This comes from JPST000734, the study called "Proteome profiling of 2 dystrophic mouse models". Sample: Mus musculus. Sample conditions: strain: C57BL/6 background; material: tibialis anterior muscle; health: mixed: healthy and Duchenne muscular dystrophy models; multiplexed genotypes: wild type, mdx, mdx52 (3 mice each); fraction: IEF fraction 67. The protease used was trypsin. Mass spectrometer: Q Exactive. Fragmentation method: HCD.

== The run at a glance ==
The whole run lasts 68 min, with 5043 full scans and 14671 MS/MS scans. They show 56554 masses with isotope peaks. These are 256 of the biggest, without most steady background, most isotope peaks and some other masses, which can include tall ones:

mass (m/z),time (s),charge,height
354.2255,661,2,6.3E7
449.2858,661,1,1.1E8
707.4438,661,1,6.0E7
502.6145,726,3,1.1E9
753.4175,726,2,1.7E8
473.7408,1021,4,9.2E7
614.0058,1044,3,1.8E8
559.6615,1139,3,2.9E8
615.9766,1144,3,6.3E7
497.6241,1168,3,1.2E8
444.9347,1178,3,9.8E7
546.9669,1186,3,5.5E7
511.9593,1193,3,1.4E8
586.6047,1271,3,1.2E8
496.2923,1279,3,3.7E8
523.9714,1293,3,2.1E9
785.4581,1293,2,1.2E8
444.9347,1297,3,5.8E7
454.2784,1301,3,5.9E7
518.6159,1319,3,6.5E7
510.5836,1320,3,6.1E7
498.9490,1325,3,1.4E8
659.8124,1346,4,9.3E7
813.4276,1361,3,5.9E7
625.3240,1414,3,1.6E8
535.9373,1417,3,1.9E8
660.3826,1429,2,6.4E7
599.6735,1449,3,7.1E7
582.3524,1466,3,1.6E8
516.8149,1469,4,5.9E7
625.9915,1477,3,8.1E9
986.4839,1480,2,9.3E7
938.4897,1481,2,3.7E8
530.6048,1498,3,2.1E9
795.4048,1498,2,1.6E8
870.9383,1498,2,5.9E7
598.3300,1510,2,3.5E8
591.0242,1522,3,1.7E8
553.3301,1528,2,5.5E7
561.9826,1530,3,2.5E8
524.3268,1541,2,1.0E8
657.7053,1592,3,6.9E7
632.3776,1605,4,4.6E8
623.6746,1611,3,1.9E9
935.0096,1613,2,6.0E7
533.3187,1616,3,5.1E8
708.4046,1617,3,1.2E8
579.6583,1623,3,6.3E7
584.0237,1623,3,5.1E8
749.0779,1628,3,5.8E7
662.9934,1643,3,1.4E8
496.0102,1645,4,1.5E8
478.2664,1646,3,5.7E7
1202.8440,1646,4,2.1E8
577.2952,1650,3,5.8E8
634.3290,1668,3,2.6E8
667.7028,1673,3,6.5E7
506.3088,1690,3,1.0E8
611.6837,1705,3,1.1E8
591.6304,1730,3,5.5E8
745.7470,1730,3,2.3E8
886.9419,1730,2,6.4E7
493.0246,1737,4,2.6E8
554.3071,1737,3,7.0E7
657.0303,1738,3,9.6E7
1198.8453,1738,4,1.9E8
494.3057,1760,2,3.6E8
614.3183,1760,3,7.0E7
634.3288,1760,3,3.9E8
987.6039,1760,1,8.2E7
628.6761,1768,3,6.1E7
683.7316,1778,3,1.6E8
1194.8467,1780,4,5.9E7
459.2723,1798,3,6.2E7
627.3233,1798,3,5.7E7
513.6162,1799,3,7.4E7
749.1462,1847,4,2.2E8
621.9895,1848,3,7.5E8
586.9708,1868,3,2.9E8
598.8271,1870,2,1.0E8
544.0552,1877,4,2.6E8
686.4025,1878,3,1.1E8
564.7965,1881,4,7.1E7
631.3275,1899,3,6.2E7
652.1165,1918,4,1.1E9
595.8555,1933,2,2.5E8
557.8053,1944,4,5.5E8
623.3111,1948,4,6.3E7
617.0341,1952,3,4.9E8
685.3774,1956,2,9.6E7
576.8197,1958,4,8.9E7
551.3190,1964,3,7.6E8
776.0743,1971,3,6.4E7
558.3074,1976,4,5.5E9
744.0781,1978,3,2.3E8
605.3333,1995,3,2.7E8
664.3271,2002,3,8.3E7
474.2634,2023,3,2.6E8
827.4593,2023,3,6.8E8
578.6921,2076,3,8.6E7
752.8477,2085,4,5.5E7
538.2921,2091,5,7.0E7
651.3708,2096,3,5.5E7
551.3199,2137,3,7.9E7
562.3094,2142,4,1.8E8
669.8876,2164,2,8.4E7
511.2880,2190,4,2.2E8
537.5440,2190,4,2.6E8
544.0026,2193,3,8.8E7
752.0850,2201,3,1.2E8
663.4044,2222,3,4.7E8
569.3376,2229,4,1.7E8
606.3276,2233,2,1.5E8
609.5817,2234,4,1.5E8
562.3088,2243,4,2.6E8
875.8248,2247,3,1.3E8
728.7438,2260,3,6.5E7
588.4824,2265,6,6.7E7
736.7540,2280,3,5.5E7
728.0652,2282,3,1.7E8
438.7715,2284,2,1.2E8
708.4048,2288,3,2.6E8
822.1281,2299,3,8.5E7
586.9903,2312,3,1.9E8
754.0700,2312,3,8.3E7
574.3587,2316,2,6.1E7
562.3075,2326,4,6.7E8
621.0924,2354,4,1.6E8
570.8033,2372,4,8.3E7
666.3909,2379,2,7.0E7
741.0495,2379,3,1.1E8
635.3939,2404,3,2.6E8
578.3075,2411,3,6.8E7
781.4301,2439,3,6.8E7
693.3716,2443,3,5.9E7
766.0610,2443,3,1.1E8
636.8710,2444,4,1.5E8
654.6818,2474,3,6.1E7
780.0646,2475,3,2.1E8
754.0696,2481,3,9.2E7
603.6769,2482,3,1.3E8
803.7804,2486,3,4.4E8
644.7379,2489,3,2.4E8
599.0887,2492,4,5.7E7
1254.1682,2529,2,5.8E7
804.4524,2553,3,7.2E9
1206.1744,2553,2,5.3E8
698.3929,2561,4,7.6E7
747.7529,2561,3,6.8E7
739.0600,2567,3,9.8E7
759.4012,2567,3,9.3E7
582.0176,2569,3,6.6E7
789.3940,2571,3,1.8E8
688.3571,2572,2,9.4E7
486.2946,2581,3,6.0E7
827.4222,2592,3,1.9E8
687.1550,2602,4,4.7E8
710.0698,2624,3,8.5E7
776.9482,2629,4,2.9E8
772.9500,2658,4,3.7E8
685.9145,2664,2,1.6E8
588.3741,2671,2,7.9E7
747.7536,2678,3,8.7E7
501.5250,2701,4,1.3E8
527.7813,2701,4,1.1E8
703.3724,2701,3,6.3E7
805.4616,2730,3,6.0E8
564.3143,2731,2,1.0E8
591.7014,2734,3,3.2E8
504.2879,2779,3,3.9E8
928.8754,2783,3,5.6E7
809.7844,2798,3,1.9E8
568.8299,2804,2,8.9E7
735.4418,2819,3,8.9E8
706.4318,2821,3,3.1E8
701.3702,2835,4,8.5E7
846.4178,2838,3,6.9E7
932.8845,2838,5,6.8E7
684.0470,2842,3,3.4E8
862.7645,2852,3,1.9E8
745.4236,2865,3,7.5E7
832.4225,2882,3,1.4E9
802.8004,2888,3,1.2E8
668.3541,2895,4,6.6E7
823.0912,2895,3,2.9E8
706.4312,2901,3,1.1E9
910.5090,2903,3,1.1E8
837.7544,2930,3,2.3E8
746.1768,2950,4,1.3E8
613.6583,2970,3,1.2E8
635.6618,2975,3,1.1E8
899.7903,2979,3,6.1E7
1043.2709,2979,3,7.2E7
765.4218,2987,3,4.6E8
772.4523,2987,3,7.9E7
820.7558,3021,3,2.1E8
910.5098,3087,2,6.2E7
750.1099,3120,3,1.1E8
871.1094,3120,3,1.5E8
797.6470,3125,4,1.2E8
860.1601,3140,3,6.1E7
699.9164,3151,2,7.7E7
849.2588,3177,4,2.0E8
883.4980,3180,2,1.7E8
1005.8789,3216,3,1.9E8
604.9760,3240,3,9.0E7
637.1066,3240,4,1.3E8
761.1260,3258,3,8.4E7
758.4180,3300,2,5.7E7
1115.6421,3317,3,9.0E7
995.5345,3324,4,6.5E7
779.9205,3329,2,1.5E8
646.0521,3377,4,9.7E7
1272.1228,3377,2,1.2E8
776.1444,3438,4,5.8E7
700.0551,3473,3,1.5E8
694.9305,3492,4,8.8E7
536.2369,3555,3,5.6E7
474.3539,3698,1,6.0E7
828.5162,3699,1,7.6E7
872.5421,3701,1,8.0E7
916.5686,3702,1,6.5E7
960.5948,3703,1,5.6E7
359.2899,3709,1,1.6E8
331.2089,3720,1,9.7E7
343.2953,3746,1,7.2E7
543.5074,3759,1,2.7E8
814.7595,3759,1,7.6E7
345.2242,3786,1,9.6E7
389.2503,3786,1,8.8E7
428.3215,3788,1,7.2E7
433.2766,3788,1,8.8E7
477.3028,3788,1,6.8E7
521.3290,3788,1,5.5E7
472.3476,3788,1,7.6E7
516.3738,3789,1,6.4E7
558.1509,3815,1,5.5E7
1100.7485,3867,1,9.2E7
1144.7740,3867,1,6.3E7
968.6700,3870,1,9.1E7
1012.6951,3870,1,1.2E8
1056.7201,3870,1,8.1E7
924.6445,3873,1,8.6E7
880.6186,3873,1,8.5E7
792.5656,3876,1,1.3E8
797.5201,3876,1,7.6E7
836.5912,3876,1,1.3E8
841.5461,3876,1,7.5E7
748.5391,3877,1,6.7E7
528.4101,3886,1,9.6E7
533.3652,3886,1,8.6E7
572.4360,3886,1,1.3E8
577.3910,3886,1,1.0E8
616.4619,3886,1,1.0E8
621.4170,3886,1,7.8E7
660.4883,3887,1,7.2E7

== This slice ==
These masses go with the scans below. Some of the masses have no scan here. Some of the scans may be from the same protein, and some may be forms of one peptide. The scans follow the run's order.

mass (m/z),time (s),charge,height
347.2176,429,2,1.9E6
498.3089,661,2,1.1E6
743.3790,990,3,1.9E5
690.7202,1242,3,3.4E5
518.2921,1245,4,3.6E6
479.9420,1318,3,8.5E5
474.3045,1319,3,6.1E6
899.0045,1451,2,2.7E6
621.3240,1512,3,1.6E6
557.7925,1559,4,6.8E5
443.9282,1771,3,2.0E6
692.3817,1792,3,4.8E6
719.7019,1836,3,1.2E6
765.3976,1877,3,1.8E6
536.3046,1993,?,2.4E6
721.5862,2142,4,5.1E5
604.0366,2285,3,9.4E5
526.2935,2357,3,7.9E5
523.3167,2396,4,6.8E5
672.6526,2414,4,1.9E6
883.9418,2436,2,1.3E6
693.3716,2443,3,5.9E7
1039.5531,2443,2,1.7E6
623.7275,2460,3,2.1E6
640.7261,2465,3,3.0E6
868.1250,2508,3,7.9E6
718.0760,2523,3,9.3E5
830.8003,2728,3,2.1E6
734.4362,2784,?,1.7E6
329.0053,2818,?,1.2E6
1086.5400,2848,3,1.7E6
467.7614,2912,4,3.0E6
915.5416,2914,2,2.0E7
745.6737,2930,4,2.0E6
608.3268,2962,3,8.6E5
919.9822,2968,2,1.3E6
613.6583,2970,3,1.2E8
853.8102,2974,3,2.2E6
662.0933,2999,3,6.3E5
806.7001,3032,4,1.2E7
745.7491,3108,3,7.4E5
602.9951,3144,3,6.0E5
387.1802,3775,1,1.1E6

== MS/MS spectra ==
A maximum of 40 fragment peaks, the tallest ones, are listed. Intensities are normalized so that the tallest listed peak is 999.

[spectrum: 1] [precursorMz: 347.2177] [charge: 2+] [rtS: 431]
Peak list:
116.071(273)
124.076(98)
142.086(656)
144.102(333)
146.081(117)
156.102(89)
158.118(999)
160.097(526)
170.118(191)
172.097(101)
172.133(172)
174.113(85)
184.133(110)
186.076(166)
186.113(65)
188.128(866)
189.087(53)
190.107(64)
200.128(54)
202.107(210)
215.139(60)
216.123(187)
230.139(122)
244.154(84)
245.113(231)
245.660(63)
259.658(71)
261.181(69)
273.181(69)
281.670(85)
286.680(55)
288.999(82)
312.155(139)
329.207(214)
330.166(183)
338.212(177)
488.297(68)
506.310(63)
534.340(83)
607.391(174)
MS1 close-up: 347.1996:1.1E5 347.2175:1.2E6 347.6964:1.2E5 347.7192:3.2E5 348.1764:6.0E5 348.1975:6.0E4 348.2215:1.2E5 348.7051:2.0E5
Labelled peaks: nothing assigned
Peptide: unidentified

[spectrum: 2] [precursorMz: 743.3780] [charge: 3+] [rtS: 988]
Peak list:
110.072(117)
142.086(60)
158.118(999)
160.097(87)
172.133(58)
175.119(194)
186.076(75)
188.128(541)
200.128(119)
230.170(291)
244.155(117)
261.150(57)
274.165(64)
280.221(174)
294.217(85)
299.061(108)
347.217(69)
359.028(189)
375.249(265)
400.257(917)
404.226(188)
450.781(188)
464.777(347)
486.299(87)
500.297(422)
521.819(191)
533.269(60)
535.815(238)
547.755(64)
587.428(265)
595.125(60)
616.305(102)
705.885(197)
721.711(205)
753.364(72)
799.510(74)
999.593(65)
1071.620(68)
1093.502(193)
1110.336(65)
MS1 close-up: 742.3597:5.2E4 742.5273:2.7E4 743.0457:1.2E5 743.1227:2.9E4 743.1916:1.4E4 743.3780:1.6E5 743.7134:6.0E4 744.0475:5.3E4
Labelled peaks: {"175.12": "y1", "404.23": "y4", "533.27": "y5", "587.43": "b1", "294.22": "b1 2+", "799.51": "b3", "400.26": "b3 2+", "464.78": "b4 2+", "999.59": "b5", "500.30": "b5 2+", "535.82": "b6 2+", "705.89": "b9 2+", "616.31": "y6-CH4SO", "753.36": "y7-CH4SO", "1093.50": "y10-CH4SO", "721.71": "prec-CH4SO 3+", "110.07": "Imm-H", "230.17": "cleaved tag"}
Peptide: [+229.1629]-K[+229.1629]PDEAAPENHM[+15.9949]EGTAR picked at isotope +1, strong, 90% / [+229.1629]-K[+229.1629]PDEAAPENH[+15.9949]MEGTAR picked at isotope +1, very weak, 5%

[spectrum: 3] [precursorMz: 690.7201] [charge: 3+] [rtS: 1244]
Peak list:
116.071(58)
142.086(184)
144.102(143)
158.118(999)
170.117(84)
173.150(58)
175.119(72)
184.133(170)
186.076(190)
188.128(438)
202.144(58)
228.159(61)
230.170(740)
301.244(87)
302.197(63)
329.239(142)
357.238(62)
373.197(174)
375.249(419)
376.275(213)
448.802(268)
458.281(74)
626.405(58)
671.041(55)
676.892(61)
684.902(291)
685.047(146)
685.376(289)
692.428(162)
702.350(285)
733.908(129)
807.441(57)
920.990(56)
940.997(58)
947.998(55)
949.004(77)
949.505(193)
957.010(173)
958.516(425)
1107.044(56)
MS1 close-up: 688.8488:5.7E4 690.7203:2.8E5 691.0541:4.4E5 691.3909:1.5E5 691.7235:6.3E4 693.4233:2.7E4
Labelled peaks: {"376.28": "y1", "448.80": "y3 2+", "684.90": "y7 2+", "329.24": "b1", "458.28": "b2", "702.35": "b4", "733.91": "y8-NH3 2+", "301.24": "a1", "685.05": "prec-NH3 3+", "230.17": "cleaved tag", "685.38": "prec-NH3 3+ iso1"}
Peptide: [+229.1629]-VEEDSNRDYK[+229.1629]K[+229.1629], very strong, 98%

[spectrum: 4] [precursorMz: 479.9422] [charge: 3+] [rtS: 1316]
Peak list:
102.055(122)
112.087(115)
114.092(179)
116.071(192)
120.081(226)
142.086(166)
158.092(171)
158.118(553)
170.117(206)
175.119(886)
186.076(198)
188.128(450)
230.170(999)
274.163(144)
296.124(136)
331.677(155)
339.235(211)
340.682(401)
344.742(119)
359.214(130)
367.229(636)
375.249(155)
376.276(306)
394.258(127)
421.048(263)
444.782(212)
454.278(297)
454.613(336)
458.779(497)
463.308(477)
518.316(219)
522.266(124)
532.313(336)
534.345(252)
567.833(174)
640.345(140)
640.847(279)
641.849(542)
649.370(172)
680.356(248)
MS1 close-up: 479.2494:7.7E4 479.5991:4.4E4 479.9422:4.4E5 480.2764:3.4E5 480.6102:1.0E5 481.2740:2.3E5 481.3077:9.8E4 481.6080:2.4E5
Labelled peaks: {"175.12": "y1", "522.27": "y4", "359.21": "b1", "394.26": "b3 2+", "458.78": "b4 2+", "158.09": "y1-NH3", "102.06": "Imm-E", "112.09": "Imm-R-NH3", "230.17": "cleaved tag"}
Peptide: [+229.1629]-EK[+229.1629]AESM[+15.9949]LR, strong, 95%

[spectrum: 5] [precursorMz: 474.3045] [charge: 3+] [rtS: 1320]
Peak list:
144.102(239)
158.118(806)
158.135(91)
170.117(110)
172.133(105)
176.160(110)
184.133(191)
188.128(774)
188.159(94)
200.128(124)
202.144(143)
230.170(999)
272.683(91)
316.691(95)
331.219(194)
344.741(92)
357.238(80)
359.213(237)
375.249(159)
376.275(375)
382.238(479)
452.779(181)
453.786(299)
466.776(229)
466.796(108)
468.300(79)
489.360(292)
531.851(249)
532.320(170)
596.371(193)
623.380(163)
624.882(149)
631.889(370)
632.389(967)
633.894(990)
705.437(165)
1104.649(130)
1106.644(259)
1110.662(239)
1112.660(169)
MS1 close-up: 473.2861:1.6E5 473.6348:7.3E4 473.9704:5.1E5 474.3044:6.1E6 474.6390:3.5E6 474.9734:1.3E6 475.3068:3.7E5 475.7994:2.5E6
Labelled peaks: nothing assigned
Peptide: no peptide assigned

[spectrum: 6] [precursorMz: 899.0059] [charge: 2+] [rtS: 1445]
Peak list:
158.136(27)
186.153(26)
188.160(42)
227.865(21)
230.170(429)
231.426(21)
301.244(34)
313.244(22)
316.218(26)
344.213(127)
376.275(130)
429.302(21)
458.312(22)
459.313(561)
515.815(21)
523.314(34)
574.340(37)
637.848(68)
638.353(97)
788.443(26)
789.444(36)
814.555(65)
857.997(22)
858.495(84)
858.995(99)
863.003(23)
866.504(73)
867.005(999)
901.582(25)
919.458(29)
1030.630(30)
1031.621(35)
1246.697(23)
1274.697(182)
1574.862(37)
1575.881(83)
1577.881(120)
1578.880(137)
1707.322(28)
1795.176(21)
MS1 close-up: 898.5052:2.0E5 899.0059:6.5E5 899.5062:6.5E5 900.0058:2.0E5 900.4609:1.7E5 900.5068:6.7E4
Labelled peaks: {"376.28": "y1", "523.31": "y2", "344.21": "b1", "814.56": "b3", "901.58": "b4", "1030.63": "b5", "515.82": "b5 2+", "1274.70": "b7", "637.85": "b7 2+", "459.31": "y2-CH4SO", "574.34": "y3-CH4SO", "919.46": "y6-CH4SO", "316.22": "a1", "429.30": "a2", "1246.70": "a7", "867.01": "prec-CH4SO 2+", "230.17": "cleaved tag", "638.35": "b7 2+ iso1"}
Peptide: [+229.1629]-NLK[+229.1629]SEEDM[+15.9949]K[+229.1629], very strong, 99%

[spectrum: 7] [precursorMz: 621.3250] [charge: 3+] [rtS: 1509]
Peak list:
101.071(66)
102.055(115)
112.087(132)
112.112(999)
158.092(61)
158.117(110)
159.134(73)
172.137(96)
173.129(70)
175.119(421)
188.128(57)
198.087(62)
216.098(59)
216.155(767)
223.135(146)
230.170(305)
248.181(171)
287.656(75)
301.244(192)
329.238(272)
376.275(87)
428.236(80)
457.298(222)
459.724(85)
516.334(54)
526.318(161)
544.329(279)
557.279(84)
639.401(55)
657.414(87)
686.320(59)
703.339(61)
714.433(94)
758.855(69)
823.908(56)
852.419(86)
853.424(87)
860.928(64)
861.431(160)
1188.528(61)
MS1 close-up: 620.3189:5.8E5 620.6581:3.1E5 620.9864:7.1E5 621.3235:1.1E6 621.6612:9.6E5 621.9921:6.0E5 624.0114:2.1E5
Labelled peaks: {"175.12": "y1", "223.14": "y3 2+", "287.66": "y4 2+", "459.72": "y7 2+", "657.41": "b4", "714.43": "b5", "158.09": "y1-NH3", "428.24": "y3-NH3", "557.28": "y4-NH3", "686.32": "y5-NH3", "1188.53": "y10-NH3", "639.40": "b4-H2O", "101.07": "Imm-Q", "102.06": "Imm-E", "112.09": "Imm-R-NH3", "230.17": "cleaved tag"}
Peptide: [+229.1629]-LQSVGTENTEENRR, moderate, 75% / anything else, very weak, 25%

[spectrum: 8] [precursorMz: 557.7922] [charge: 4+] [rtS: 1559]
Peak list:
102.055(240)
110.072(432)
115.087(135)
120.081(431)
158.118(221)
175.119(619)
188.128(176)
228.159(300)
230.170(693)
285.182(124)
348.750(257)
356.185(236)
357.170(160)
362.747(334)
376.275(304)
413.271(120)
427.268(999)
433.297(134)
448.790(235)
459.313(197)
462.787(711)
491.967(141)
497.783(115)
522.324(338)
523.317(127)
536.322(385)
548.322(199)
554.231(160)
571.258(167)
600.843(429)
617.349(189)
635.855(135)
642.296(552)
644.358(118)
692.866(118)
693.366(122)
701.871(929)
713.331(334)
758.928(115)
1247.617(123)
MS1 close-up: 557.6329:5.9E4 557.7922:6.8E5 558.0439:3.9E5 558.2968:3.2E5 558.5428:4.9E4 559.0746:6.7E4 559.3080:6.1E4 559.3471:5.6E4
Labelled peaks: {"175.12": "y1", "571.26": "y4", "642.30": "y5", "713.33": "y6", "357.17": "y6 2+", "362.75": "b2 2+", "427.27": "b3 2+", "285.18": "b3 3+", "462.79": "b4 2+", "536.32": "b5 2+", "600.84": "b6 2+", "644.36": "b7 2+", "701.87": "b8 2+", "554.23": "y4-NH3", "692.87": "b8-H2O 2+", "693.37": "b8-NH3 2+", "102.06": "Imm-E", "110.07": "Imm-H", "120.08": "Imm-F", "230.17": "cleaved tag"}
Peptide: [+229.1629]-K[+229.1629]HEAFESDLAAH[+15.9949]QDR, moderate, 70% / anything else, very weak, 30%

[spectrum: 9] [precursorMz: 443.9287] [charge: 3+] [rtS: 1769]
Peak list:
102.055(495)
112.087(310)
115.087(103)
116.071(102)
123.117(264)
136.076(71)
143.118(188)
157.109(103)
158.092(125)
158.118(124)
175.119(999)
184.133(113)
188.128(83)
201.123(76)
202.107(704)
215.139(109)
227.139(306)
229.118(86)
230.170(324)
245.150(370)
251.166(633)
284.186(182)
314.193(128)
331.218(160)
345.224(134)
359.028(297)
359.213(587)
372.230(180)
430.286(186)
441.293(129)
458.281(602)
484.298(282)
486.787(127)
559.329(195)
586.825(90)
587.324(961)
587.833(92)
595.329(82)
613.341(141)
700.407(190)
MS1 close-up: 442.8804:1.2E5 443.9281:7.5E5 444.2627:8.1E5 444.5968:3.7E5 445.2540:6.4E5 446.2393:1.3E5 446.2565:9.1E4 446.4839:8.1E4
Labelled peaks: {"175.12": "y1", "331.22": "y2", "251.17": "y4 2+", "372.23": "y6 2+", "359.21": "b1", "458.28": "b2", "587.32": "b3", "700.41": "b4", "157.11": "y1-H2O", "158.09": "y1-NH3", "314.19": "y2-NH3", "484.30": "y4-NH3", "613.34": "y5-NH3", "430.29": "a2", "559.33": "a3", "201.12": "internal-VE-CO", "229.12": "internal-VE", "102.06": "Imm-E", "112.09": "Imm-R-NH3", "230.17": "cleaved tag"}
Peptide: [+229.1629]-EVELEGIRR, very strong, 99%

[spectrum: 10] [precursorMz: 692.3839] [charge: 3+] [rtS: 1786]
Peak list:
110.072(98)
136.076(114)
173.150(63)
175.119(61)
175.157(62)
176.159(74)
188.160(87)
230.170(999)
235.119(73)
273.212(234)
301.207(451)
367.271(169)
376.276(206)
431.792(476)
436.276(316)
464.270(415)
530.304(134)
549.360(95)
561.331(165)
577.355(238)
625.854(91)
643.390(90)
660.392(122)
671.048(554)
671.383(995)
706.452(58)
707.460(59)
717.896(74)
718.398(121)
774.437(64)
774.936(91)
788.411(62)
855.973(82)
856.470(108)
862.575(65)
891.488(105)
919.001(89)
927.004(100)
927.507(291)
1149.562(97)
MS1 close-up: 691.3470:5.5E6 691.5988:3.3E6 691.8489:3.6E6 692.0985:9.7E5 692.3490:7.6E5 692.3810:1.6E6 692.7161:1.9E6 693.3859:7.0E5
Labelled peaks: {"376.28": "y1", "367.27": "y2 2+", "862.58": "y3", "431.79": "y3 2+", "561.33": "y6 2+", "625.85": "y7 2+", "301.21": "b1", "464.27": "b2", "577.36": "b3", "660.39": "b4-CH4SO", "1149.56": "b9-CH4SO", "273.21": "a1", "436.28": "a2", "549.36": "a3", "671.05": "prec-CH4SO 3+", "136.08": "Imm-Y", "230.17": "cleaved tag", "671.38": "prec-CH4SO 3+ iso1"}
Peptide: [+229.1629]-AYLM[+15.9949]TEGSDEK[+229.1629]K[+229.1629], very strong, 99%

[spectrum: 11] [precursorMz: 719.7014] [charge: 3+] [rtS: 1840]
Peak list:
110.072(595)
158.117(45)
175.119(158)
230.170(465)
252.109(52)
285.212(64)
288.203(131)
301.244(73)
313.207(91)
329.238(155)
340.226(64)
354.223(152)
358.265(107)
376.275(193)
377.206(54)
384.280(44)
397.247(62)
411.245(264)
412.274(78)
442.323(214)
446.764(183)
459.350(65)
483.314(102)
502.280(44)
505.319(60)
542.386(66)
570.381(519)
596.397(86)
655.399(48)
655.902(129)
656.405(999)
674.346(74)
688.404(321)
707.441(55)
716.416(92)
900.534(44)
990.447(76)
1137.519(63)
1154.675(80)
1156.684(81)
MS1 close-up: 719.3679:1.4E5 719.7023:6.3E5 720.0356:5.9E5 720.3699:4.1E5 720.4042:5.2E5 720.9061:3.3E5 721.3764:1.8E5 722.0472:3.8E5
Labelled peaks: {"175.12": "y1", "288.20": "y2", "674.35": "y5", "990.45": "y8", "1137.52": "y9", "329.24": "b1", "442.32": "b2", "570.38": "b3", "707.44": "b4", "354.22": "b4 2+", "411.25": "b5 2+", "446.76": "b6 2+", "502.28": "b7-NH3 2+", "301.24": "a1", "542.39": "a3", "252.11": "internal-HN", "110.07": "Imm-H", "230.17": "cleaved tag"}
Peptide: [+229.1629]-VLQHNAQFSNDQEEIR, very strong, 99%

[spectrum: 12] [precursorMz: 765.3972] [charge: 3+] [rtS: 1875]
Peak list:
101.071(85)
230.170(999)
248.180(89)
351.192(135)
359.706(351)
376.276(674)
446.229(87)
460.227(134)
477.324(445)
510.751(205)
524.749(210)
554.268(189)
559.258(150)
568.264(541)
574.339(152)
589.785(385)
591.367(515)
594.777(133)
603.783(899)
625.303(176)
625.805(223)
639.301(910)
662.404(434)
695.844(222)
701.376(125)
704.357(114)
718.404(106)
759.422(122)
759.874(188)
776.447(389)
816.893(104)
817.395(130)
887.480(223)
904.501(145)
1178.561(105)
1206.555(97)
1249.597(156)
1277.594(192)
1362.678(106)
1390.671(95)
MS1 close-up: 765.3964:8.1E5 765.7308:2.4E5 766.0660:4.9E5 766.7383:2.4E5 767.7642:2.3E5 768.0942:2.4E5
Labelled peaks: {"376.28": "y1", "477.32": "y2", "591.37": "y3", "662.40": "y4", "776.45": "y5", "904.50": "y6", "701.38": "b4", "351.19": "b4 2+", "460.23": "b5 2+", "524.75": "b6 2+", "568.26": "b7 2+", "1206.56": "b8", "603.78": "b8 2+", "1277.59": "b9", "639.30": "b9 2+", "1390.67": "b10", "695.84": "b10 2+", "759.87": "b11 2+", "816.89": "b12 2+", "574.34": "y3-NH3", "759.42": "y5-NH3", "887.48": "y6-NH3", "559.26": "b7-H2O 2+", "594.78": "b8-H2O 2+", "1178.56": "a8", "1249.60": "a9", "1362.68": "a10", "101.07": "Imm-Q", "230.17": "cleaved tag", "817.40": "b12 2+ iso1"}
Peptide: [+229.1629]-GREEW[+31.9898]ESAALQNANTK[+229.1629], strong, 90%

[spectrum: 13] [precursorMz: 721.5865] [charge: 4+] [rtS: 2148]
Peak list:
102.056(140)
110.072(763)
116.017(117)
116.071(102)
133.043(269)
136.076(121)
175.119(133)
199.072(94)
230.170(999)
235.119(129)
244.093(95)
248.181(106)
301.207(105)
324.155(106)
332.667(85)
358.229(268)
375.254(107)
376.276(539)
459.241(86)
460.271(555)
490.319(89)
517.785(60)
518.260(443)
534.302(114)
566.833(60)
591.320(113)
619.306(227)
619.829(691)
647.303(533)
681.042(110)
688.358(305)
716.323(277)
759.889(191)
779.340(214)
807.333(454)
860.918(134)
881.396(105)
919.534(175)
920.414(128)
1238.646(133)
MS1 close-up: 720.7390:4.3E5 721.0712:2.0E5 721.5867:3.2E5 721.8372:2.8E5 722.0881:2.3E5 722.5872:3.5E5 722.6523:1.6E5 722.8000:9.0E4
Labelled peaks: {"376.28": "y1", "919.53": "y5", "460.27": "y5 2+", "517.79": "y6 2+", "591.32": "y7 2+", "1238.65": "y8", "619.83": "y8 2+", "688.36": "y9 2+", "459.24": "y9 3+", "759.89": "y10 2+", "860.92": "y12 2+", "301.21": "b1", "358.23": "b2", "518.26": "b3", "647.30": "b4", "807.33": "b5", "920.41": "b6", "619.31": "a4", "779.34": "a5", "244.09": "internal-NE", "102.06": "Imm-E", "110.07": "Imm-H", "133.04": "Imm-C(cam)", "230.17": "cleaved tag"}
Peptide: [+229.1629]-AGC[+57.0215]EC[+57.0215]LNESDE[+14.0157]HGFDNC[+57.0215]LRK[+229.1629], strong, 85% / anything else, very weak, 15%

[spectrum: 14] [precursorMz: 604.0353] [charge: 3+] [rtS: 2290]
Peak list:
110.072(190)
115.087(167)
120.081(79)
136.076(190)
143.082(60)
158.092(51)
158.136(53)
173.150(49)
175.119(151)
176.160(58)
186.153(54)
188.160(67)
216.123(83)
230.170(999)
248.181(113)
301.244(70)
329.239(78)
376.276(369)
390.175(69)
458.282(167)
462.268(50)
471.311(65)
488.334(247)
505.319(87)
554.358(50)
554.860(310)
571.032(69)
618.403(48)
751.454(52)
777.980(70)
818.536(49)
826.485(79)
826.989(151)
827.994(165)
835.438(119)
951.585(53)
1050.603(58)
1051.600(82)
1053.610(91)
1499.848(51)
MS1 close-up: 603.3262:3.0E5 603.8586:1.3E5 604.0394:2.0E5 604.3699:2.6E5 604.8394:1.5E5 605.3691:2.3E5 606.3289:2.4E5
Labelled peaks: {"376.28": "y1", "505.32": "y2", "618.40": "y3", "488.33": "y4 2+", "458.28": "b1", "835.44": "b4", "136.08": "Imm-Y", "230.17": "cleaved tag"}
Peptide: [+229.1629]-K[+100.0160]YVDK[+229.1629]LEK[+229.1629], strong, 90%

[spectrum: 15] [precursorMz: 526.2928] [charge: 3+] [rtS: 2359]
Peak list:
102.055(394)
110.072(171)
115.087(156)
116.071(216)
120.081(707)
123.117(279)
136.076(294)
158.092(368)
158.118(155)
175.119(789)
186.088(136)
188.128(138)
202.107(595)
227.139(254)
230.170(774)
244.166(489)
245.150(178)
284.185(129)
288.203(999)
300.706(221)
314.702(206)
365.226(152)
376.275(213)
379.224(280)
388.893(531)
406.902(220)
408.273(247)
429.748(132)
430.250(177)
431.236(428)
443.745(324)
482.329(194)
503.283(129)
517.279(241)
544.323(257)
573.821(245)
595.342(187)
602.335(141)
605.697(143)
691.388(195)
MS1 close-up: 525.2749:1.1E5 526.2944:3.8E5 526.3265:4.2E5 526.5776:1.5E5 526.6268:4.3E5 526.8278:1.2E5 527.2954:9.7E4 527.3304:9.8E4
Labelled peaks: {"175.12": "y1", "431.24": "y4", "544.32": "y5", "691.39": "y6", "314.70": "b3 2+", "379.22": "b4 2+", "443.75": "b5 2+", "517.28": "b6 2+", "573.82": "b7 2+", "158.09": "y1-NH3", "482.33": "b2-NH3", "102.06": "Imm-E", "120.08": "Imm-F", "230.17": "cleaved tag"}
Peptide: [+229.1629]-RLEEEFLANAR, very strong, 99%

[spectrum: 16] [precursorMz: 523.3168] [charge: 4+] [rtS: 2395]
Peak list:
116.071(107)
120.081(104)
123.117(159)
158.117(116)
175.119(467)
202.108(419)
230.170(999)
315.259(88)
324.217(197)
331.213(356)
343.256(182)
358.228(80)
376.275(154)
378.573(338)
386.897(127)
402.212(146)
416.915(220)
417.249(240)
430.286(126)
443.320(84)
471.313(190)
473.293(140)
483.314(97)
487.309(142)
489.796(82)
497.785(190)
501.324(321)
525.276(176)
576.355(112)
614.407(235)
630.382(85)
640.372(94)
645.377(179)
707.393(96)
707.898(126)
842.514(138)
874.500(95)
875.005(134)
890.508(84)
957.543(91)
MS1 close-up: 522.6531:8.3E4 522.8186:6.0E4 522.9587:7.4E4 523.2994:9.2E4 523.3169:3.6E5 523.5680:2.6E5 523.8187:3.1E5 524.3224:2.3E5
Labelled peaks: {"175.12": "y1", "331.21": "y3 2+", "378.57": "y5 3+", "416.92": "y6 3+", "874.50": "y11 2+", "343.26": "b1", "430.29": "b2", "501.32": "b3", "614.41": "b4", "842.51": "b6", "957.54": "b7", "483.31": "b3-H2O", "315.26": "a1", "230.17": "cleaved tag", "417.25": "y6 3+ iso1", "875.01": "y11 2+ iso1"}
Peptide: [+229.1629]-ISALLDDK[+229.1629]DK[+229.1629]ER, very strong, 99%

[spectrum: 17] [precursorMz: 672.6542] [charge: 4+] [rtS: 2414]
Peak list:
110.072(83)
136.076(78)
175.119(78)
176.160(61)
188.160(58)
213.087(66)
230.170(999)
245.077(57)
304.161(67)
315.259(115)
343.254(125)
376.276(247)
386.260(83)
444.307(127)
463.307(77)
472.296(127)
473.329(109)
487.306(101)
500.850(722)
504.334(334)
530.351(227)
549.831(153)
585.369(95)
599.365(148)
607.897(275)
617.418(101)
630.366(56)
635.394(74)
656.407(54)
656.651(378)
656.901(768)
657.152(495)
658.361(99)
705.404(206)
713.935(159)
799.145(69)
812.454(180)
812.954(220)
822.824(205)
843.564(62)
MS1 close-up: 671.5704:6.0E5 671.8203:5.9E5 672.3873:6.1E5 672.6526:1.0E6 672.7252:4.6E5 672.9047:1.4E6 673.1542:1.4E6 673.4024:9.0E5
Labelled peaks: {"376.28": "y1", "473.33": "y2", "530.35": "y3", "444.31": "y4 2+", "500.85": "y5 2+", "607.90": "y7 2+", "713.94": "y9 2+", "343.25": "b1", "472.30": "b2", "658.36": "b4", "656.41": "y8-H2O 2+", "656.90": "y8-NH3 2+", "315.26": "a1", "630.37": "a4", "656.65": "prec-CH4SO 4+", "213.09": "internal-PD", "230.17": "cleaved tag"}
Peptide: [+229.1629]-IEGEM[+15.9949]K[+229.1629]VPDVDIK[+229.1629]GPK[+229.1629], very strong, 99%

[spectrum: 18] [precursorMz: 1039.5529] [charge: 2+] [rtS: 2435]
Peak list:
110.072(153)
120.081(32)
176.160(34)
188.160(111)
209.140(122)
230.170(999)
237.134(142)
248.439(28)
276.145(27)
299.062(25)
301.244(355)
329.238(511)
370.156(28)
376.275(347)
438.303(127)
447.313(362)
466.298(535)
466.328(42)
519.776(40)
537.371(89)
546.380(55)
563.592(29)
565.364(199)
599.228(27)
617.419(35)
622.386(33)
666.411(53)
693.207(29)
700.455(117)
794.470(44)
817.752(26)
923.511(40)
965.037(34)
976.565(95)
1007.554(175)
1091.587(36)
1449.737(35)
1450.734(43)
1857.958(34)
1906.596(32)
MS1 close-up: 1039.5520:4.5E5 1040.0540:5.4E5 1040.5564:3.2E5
Labelled peaks: {"376.28": "y1", "447.31": "y2", "546.38": "y3", "617.42": "y4", "329.24": "b1", "466.30": "b2", "565.36": "b3", "666.41": "b4", "794.47": "b5", "923.51": "b6", "519.78": "b7 2+", "700.46": "y5-CH4SO", "976.57": "y7-CH4SO", "1091.59": "y8-CH4SO", "1449.74": "y11-CH4SO", "301.24": "a1", "438.30": "a2", "537.37": "a3", "1007.55": "prec-CH4SO 2+", "209.14": "internal-HV-CO", "237.13": "internal-HV", "110.07": "Imm-H", "120.08": "Imm-F", "230.17": "cleaved tag", "1450.73": "y11-CH4SO iso1"}
Peptide: [+229.1629]-VHVTQEDFEM[+15.9949]AVAK[+229.1629], very strong, 99%

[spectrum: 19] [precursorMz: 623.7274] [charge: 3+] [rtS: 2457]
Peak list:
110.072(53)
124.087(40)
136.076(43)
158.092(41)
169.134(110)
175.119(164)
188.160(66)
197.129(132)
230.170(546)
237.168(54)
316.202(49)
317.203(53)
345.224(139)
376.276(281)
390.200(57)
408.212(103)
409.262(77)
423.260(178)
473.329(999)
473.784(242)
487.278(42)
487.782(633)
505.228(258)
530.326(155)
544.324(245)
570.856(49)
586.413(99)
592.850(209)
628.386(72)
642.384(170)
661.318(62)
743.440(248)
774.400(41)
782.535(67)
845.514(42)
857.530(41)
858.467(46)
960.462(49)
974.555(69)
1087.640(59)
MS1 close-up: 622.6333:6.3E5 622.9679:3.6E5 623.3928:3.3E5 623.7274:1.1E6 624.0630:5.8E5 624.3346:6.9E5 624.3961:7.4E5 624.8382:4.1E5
Labelled peaks: {"376.28": "y1", "473.33": "y2", "237.17": "y2 2+", "586.41": "y3", "782.54": "y5", "845.51": "b3", "423.26": "b3 2+", "974.56": "b4", "487.78": "b4 2+", "1087.64": "b5", "544.32": "b5 2+", "592.85": "b6 2+", "642.38": "b7 2+", "169.13": "internal-PV-CO", "197.13": "internal-PV", "230.17": "cleaved tag"}
Peptide: [+229.1629]-EK[+229.1629]EELPVIPK[+229.1629], very strong, 99%

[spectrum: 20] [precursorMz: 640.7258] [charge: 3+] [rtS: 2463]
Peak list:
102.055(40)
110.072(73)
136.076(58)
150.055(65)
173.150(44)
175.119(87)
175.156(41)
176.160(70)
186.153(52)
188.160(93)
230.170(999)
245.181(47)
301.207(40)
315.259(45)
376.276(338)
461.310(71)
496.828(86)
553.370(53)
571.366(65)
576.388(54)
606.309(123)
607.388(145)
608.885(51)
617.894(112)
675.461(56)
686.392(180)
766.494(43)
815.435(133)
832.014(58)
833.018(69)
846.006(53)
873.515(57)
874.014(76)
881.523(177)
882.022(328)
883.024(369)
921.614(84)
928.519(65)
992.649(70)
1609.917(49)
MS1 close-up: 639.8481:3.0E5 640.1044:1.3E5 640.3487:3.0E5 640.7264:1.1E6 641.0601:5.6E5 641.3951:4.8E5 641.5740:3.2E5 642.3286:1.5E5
Labelled peaks: {"376.28": "y1", "921.61": "y4", "461.31": "y4 2+", "992.65": "y5", "496.83": "y5 2+", "553.37": "y6 2+", "617.89": "y7 2+", "571.37": "b2", "686.39": "b3", "815.44": "b4", "928.52": "b5", "608.89": "y7-H2O 2+", "315.26": "a1", "102.06": "Imm-E", "230.17": "cleaved tag"}
Peptide: [+229.1629]-LK[+100.0160]DELASTK[+229.1629]K[+229.1629], strong, 90%

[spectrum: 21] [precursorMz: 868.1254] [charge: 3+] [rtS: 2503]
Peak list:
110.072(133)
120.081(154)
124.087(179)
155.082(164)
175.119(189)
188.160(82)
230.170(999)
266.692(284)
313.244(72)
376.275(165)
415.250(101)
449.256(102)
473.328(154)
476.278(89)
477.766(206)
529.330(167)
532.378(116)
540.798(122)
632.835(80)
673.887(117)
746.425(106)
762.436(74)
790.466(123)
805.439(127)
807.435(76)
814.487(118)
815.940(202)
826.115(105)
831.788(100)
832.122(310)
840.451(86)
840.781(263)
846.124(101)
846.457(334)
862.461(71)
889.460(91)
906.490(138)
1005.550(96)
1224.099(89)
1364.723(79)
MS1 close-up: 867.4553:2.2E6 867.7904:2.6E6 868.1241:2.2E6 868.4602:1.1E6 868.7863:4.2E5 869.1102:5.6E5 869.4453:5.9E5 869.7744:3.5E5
Labelled peaks: {"376.28": "y1", "814.49": "b5", "476.28": "b6 2+", "540.80": "b7 2+", "862.46": "prec-NH3 3+", "110.07": "Imm-H", "230.17": "cleaved tag"}
Peptide: [+229.1629]-ITQIEHEVSSSGQEVQSSAK[+229.1629], weak, 60% / anything else, weak, 40%

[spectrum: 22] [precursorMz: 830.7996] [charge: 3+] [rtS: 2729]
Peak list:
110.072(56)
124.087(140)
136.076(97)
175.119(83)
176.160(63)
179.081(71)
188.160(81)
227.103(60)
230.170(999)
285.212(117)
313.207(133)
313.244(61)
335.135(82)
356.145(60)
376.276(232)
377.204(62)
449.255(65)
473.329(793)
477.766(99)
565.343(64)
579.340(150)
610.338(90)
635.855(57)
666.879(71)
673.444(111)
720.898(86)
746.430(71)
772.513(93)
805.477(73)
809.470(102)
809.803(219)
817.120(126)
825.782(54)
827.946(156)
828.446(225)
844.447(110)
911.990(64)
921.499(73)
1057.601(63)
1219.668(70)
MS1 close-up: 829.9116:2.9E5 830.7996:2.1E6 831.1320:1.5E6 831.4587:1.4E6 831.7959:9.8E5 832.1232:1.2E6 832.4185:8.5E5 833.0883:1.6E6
Labelled peaks: {"376.28": "y1", "473.33": "y2", "673.44": "y4", "772.51": "y5", "1057.60": "y16 2+", "377.20": "b1", "809.47": "prec-CH4SO 3+", "230.17": "cleaved tag", "809.80": "prec-CH4SO 3+ iso1"}
Peptide: [+229.1629]-M[+15.9949]PGFK[+229.1629]GEGPEVDVSLPK[+229.1629], moderate, 75% / anything else, very weak, 25%

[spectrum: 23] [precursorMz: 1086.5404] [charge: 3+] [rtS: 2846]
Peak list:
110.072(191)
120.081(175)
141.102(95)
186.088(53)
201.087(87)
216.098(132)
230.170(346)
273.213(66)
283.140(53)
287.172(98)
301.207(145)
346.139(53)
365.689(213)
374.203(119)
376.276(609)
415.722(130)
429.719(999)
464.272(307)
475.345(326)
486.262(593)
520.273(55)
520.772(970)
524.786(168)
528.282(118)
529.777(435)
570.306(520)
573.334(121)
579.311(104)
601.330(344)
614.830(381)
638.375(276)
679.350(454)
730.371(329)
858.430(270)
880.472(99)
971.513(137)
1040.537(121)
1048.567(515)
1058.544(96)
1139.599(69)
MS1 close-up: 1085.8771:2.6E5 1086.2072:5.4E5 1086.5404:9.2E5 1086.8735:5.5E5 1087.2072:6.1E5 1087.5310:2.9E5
Labelled peaks: nothing assigned
Peptide: none found

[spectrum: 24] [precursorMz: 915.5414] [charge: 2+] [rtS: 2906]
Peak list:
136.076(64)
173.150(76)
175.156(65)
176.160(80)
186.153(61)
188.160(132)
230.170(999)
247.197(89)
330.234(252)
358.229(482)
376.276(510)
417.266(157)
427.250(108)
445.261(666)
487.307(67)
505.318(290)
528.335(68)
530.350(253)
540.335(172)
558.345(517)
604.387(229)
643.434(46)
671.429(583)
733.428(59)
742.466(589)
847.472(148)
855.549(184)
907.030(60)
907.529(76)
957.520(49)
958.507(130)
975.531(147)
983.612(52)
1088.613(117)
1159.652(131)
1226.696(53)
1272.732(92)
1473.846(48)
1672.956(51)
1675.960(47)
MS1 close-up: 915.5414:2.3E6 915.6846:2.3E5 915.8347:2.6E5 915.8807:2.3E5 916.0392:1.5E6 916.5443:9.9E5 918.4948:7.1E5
Labelled peaks: {"376.28": "y1", "505.32": "y2", "604.39": "y3", "733.43": "y4", "847.47": "y5", "975.53": "y6", "1088.61": "y7", "1159.65": "y8", "1272.73": "y9", "358.23": "b1", "445.26": "b2", "558.35": "b3", "671.43": "b4", "742.47": "b5", "855.55": "b6", "983.61": "b7", "1226.70": "b9", "487.31": "y2-H2O", "957.52": "y6-H2O", "958.51": "y6-NH3", "427.25": "b2-H2O", "540.34": "b3-H2O", "330.23": "a1", "417.27": "a2", "530.35": "a3", "643.43": "a4", "907.03": "prec-NH3 2+", "230.17": "cleaved tag", "907.53": "prec-NH3 2+ iso1"}
Peptide: [+229.1629]-QSILAIQNEVEK[+229.1629], very strong, 99%

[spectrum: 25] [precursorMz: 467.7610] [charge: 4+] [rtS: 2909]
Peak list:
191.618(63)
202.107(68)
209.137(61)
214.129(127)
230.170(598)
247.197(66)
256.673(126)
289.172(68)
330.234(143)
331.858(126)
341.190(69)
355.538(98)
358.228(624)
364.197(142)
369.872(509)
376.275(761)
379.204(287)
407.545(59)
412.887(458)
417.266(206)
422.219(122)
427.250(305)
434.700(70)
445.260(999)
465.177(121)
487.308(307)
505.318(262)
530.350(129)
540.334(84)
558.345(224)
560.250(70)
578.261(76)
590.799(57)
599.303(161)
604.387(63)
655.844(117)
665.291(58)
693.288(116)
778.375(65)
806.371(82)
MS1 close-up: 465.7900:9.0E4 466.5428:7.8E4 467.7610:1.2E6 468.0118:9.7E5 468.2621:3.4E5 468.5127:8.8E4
Relative to scan 24, this peptide measures about 37.95 Da heavier. Shared peaks include that scan's b1, b2, b3, y1, y2 and y3.
Labelled peaks: {"376.28": "y1", "505.32": "y2", "604.39": "y3", "599.30": "y8 2+", "655.84": "y9 2+", "358.23": "b1", "445.26": "b2", "558.35": "b3", "487.31": "y2-H2O", "434.70": "y5-NH3 2+", "427.25": "b2-H2O", "540.33": "b3-H2O", "330.23": "a1", "417.27": "a2", "530.35": "a3", "230.17": "cleaved tag"}
Peptide: [+229.1629]-QSILAIQNEVEK[+229.1629] + a calcium ion in place of two protons (+37.947 Da) (site open), strong, 90%

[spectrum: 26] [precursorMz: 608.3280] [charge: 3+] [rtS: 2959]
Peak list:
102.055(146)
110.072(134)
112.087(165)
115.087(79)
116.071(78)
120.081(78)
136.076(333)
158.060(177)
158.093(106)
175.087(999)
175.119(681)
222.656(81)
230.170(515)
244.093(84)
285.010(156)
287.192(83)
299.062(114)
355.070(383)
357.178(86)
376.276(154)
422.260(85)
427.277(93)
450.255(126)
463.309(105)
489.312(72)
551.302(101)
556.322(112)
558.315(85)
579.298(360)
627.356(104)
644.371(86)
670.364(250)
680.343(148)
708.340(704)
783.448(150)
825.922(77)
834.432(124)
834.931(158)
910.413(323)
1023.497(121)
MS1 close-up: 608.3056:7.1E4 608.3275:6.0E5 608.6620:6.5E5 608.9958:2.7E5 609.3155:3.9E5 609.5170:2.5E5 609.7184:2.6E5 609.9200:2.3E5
Labelled peaks: {"175.12": "y1", "222.66": "y3 2+", "558.32": "y8 2+", "287.19": "b1", "450.26": "b2", "579.30": "b3", "708.34": "b4", "910.41": "b5", "1023.50": "b6", "158.09": "y1-NH3", "427.28": "y3-NH3", "556.32": "y4-NH3", "670.36": "y5-NH3", "783.45": "y6-NH3", "422.26": "a2", "551.30": "a3", "680.34": "a4", "244.09": "internal-NE", "357.18": "internal-LNE", "102.06": "Imm-E", "112.09": "Imm-R-NH3", "136.08": "Imm-Y", "230.17": "cleaved tag"}
Peptide: [+229.1629]-GYEEW[+15.9949]LLNEIRR, strong, 90%

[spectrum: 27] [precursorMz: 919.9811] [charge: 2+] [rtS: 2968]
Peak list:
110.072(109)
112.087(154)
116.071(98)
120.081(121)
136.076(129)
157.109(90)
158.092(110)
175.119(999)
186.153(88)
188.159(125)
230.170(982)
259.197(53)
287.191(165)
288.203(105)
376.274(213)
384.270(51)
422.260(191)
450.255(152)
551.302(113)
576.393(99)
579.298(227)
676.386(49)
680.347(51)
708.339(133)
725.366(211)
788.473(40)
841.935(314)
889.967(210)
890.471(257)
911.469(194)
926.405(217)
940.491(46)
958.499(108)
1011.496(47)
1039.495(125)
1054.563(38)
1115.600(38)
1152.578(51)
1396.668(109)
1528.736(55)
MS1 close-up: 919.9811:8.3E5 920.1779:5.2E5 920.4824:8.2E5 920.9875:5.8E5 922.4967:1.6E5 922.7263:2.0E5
Against scan 26, the neutral mass is about 15.99 Da heavier. Recurring here: that scan's b1, b2, b3, b4 and y1. Shifted by that mass: scan 26's b5 to 926.41, b6 to 1039.50.
Labelled peaks: {"175.12": "y1", "287.19": "b1", "450.26": "b2", "579.30": "b3", "708.34": "b4", "926.41": "b5", "1039.50": "b6", "1152.58": "b7", "157.11": "y1-H2O", "158.09": "y1-NH3", "259.20": "a1", "422.26": "a2", "551.30": "a3", "680.35": "a4", "1011.50": "a6", "911.47": "prec-NH3 2+", "112.09": "Imm-R-NH3", "136.08": "Imm-Y", "230.17": "cleaved tag"}
Peptide: [+229.1629]-GYEEW[+31.9898]LLNEIRR, strong, 90%

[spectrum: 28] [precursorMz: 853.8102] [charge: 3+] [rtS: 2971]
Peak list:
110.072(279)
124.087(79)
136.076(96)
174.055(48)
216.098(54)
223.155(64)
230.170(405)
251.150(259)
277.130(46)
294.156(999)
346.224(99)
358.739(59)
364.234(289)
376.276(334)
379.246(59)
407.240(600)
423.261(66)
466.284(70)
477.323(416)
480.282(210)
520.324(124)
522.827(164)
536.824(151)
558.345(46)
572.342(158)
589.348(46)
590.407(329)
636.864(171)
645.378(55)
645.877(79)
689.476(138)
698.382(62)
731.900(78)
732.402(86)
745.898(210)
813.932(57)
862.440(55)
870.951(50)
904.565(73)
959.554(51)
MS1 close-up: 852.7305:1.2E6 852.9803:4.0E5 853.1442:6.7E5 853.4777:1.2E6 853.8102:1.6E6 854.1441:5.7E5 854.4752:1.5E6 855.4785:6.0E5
Labelled peaks: {"358.74": "b2 2+", "423.26": "b3 2+", "959.55": "b4", "480.28": "b4 2+", "536.82": "b5 2+", "572.34": "b6 2+", "230.17": "cleaved tag"}
Peptide: [+229.1629]-EK[+229.1629]ENIADQLRQLQC[+57.0215]QAR picked at isotope +1, very weak, 30% / [+229.1629]-K[+229.1629]ADEGLASLSEDGRSPISIR, very weak, 25% / anything else, weak, 45%

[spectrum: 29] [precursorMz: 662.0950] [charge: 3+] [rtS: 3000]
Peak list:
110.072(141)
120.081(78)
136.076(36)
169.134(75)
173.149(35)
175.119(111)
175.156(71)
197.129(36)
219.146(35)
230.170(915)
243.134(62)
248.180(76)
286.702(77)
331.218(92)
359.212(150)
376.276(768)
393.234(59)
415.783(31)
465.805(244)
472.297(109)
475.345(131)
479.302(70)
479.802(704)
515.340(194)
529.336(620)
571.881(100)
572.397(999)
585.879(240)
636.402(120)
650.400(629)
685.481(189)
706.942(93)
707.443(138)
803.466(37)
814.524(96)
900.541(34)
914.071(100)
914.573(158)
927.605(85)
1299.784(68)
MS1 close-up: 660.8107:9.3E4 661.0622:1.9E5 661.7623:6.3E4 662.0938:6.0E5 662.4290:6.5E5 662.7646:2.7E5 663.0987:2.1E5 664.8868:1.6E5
Labelled peaks: {"376.28": "y1", "475.35": "y2", "572.40": "y3", "286.70": "y3 2+", "685.48": "y4", "814.52": "y5", "927.61": "y6", "359.21": "b1", "472.30": "b2", "479.80": "b4 2+", "529.34": "b5 2+", "585.88": "b6 2+", "1299.78": "b7", "650.40": "b7 2+", "706.94": "b8 2+", "331.22": "a1", "169.13": "internal-PV-CO", "197.13": "internal-PV", "243.13": "internal-IE", "230.17": "cleaved tag", "707.44": "b8 2+ iso1"}
Peptide: [+229.1629]-EIK[+229.1629]EVIELPVK[+229.1629], very strong, 99%

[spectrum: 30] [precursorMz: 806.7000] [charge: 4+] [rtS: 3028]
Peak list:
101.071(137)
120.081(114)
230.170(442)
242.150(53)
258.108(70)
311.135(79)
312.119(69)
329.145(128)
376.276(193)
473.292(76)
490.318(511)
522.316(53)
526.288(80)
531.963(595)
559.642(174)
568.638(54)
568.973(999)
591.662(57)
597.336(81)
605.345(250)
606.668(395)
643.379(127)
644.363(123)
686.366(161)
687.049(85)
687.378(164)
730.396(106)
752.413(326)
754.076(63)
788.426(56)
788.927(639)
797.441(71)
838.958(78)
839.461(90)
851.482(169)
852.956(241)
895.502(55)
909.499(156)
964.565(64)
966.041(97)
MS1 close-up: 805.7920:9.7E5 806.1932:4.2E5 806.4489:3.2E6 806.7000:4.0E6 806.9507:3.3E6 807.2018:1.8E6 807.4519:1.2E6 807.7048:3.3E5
Labelled peaks: {"376.28": "y1", "490.32": "y2", "605.35": "y3", "752.41": "y4", "851.48": "y5", "964.57": "y6", "686.37": "b4", "522.32": "b5 2+", "643.38": "b7 2+", "687.38": "b14 3+", "730.40": "b15 3+", "754.08": "b16 3+", "473.29": "y2-NH3", "788.93": "b10-H2O 2+", "852.96": "b11-H2O 2+", "909.50": "b12-H2O 2+", "966.04": "b13-H2O 2+", "242.15": "internal-QL", "312.12": "internal-Q[-17.0265]EA", "101.07": "Imm-Q", "120.08": "Imm-F", "230.17": "cleaved tag"}
Peptide: [+229.1629]-NNIDK[+229.1629]LEGDHQLIQ[-17.0265]EALVFDNK[+229.1629], very weak, 20% / [+229.1629]-NNIDK[+229.1629]LEGDHQ[-17.0265]LIQEALVFDNK[+229.1629], very weak, 20% / anything else, weak, 60%

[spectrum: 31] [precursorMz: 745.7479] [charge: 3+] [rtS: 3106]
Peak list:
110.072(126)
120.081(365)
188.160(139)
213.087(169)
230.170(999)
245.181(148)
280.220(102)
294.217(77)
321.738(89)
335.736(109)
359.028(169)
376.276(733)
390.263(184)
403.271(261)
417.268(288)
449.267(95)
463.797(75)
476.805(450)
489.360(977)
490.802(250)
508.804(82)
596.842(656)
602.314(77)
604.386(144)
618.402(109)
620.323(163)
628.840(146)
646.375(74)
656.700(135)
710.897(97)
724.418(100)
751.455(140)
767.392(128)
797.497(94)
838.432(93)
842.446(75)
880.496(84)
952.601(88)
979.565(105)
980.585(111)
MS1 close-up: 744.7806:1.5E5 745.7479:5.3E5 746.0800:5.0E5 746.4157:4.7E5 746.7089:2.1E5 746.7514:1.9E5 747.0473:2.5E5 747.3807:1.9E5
Labelled peaks: {"376.28": "y1", "489.36": "y2", "245.18": "y2 2+", "604.39": "y3", "751.46": "y4", "880.50": "y5", "979.57": "y6", "294.22": "b1 2+", "449.27": "b3 2+", "628.84": "b6 2+", "620.32": "b6-NH3 2+", "724.42": "prec-CH4SO 3+", "120.08": "Imm-F", "230.17": "cleaved tag"}
Peptide: [+229.1629]-K[+229.1629]M[+15.9949]YFPDVEFDIK[+229.1629], very strong, 98%

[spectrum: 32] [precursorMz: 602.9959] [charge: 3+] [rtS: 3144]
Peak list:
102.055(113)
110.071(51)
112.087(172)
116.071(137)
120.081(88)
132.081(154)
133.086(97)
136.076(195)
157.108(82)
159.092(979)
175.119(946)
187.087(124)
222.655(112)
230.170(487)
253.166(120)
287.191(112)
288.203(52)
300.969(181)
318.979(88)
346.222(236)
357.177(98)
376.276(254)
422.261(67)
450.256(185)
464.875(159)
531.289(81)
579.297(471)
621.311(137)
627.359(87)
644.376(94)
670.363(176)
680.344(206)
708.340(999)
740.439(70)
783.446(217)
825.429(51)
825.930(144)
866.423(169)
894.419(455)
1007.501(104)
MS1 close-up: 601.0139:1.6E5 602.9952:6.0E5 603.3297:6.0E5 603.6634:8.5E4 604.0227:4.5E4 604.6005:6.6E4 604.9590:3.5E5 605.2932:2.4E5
Against scan 26, this peptide measures about 16.00 Da lighter. The peaks in common include that scan's b1, b2, b3, b4, y1 and y3 2+. Moved by the same mass: scan 26's b5 to 894.42, b6 to 1007.50.
Labelled peaks: {"175.12": "y1", "222.66": "y3 2+", "287.19": "b1", "450.26": "b2", "579.30": "b3", "708.34": "b4", "894.42": "b5", "1007.50": "b6", "157.11": "y1-H2O", "670.36": "y5-NH3", "783.45": "y6-NH3", "422.26": "a2", "680.34": "a4", "866.42": "a5", "357.18": "internal-LNE", "102.06": "Imm-E", "112.09": "Imm-R-NH3", "136.08": "Imm-Y", "159.09": "Imm-W", "230.17": "cleaved tag"}
Peptide: [+229.1629]-GYEEWLLNEIRR, very strong, 99%

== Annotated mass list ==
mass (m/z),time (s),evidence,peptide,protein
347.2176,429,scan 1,unknown,-
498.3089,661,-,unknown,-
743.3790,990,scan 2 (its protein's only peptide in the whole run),[+229.1629]-K[+229.1629]PDEAAPENHM[+15.9949]EGTAR picked at isotope +1 (site uncertain),Zhx2 (rests on one peptide)
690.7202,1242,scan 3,[+229.1629]-VEEDSNRDYK[+229.1629]K[+229.1629],Ppp1r12b
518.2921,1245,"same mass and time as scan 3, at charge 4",[+229.1629]-VEEDSNRDYK[+229.1629]K[+229.1629],Ppp1r12b
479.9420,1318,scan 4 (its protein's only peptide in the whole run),[+229.1629]-EK[+229.1629]AESM[+15.9949]LR,Rims1 (or a close relative) (rests on one peptide)
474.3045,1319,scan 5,unknown,-
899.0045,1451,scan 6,[+229.1629]-NLK[+229.1629]SEEDM[+15.9949]K[+229.1629],Mb
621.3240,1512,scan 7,[+229.1629]-LQSVGTENTEENRR (uncertain),-
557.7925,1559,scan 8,[+229.1629]-K[+229.1629]HEAFESDLAAH[+15.9949]QDR (uncertain),"Actn2 (or a close relative), if the peptide is right"
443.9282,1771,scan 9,[+229.1629]-EVELEGIRR,Golgb1
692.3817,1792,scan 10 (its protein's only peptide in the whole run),[+229.1629]-AYLM[+15.9949]TEGSDEK[+229.1629]K[+229.1629],Mfn1 (rests on one peptide)
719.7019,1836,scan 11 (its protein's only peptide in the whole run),[+229.1629]-VLQHNAQFSNDQEEIR,Apob (rests on one peptide)
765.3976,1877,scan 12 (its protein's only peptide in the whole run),[+229.1629]-GREEW[+31.9898]ESAALQNANTK[+229.1629],Ubr4 (rests on one peptide)
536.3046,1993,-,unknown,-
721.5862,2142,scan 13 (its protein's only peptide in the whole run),[+229.1629]-AGC[+57.0215]EC[+57.0215]LNESDE[+14.0157]HGFDNC[+57.0215]LRK[+229.1629],Txnl1 (rests on one peptide)
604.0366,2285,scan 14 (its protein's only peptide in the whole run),[+229.1629]-K[+100.0160]YVDK[+229.1629]LEK[+229.1629],Usp5 (rests on one peptide)
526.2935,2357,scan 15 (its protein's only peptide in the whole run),[+229.1629]-RLEEEFLANAR,Gas2l1 (rests on one peptide)
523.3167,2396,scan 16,[+229.1629]-ISALLDDK[+229.1629]DK[+229.1629]ER,Ppp1r12b
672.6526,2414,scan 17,[+229.1629]-IEGEM[+15.9949]K[+229.1629]VPDVDIK[+229.1629]GPK[+229.1629],Ahnak
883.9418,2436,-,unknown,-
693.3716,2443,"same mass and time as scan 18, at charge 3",[+229.1629]-VHVTQEDFEM[+15.9949]AVAK[+229.1629],Psmc5
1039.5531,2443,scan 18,[+229.1629]-VHVTQEDFEM[+15.9949]AVAK[+229.1629],Psmc5
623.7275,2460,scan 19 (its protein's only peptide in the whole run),[+229.1629]-EK[+229.1629]EELPVIPK[+229.1629],Ccdc86 (rests on one peptide)
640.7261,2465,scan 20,[+229.1629]-LK[+100.0160]DELASTK[+229.1629]K[+229.1629],Bcap31
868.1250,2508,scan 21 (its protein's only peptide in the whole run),[+229.1629]-ITQIEHEVSSSGQEVQSSAK[+229.1629] (uncertain),"KRT9 of Homo sapiens (or a close relative), a contaminant, if the peptide is right (rests on one peptide)"
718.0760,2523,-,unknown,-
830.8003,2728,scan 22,[+229.1629]-M[+15.9949]PGFK[+229.1629]GEGPEVDVSLPK[+229.1629] (uncertain),"Ahnak, if the peptide is right"
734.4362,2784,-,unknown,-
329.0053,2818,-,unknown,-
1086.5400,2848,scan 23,unknown,-
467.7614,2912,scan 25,[+229.1629]-QSILAIQNEVEK[+229.1629] with a calcium ion in place of two protons (+37.947 Da); the site is not settled,Actn2
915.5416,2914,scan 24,[+229.1629]-QSILAIQNEVEK[+229.1629],Actn2
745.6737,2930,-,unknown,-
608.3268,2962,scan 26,[+229.1629]-GYEEW[+15.9949]LLNEIRR,Actn2 (or a close relative)
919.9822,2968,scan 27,[+229.1629]-GYEEW[+31.9898]LLNEIRR,Actn2 (or a close relative)
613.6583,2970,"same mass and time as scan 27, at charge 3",[+229.1629]-GYEEW[+31.9898]LLNEIRR,Actn2 (or a close relative)
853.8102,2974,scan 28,[+229.1629]-EK[+229.1629]ENIADQLRQLQC[+57.0215]QAR picked at isotope +1 (only a guess),"Golgb1, if the peptide is right"
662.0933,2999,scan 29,[+229.1629]-EIK[+229.1629]EVIELPVK[+229.1629],Psmc5
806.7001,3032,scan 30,[+229.1629]-NNIDK[+229.1629]LEGDHQLIQ[-17.0265]EALVFDNK[+229.1629] (only a guess),"Actn2, if the peptide is right"
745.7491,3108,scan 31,[+229.1629]-K[+229.1629]M[+15.9949]YFPDVEFDIK[+229.1629],Ahnak
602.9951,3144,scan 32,[+229.1629]-GYEEWLLNEIRR,Actn2 (or a close relative)
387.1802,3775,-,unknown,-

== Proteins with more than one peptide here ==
- Scans 3 and 16: 2 peptides of Protein phosphatase 1 regulatory subunit 12B (Ppp1r12b, Q8BG95). These scans cover residues 476-487 and 868-878 of its 976 residues.
- Scans 17 and 31: 2 peptides of AHNAK nucleoprotein (Ahnak, E9Q616). These scans cover residues 1219-1234 and 4867-4878 of its 5656 residues. Scan 22 may belong here too.
- Scans 18 and 29: 2 peptides of 26S proteasome regulatory subunit 8 (Psmc5, P62196). These scans cover residues 160-170 and 376-389 of its 406 residues.
- Scans 24, 25, 26, 27 and 32: 2 peptides of Alpha-actinin-2 (Actn2, Q9JI91). These scans cover residues 384-395 and 573-584 of its 894 residues. 1 of the peptides could also come from a close relative. Scans 8 and 30 may belong here too.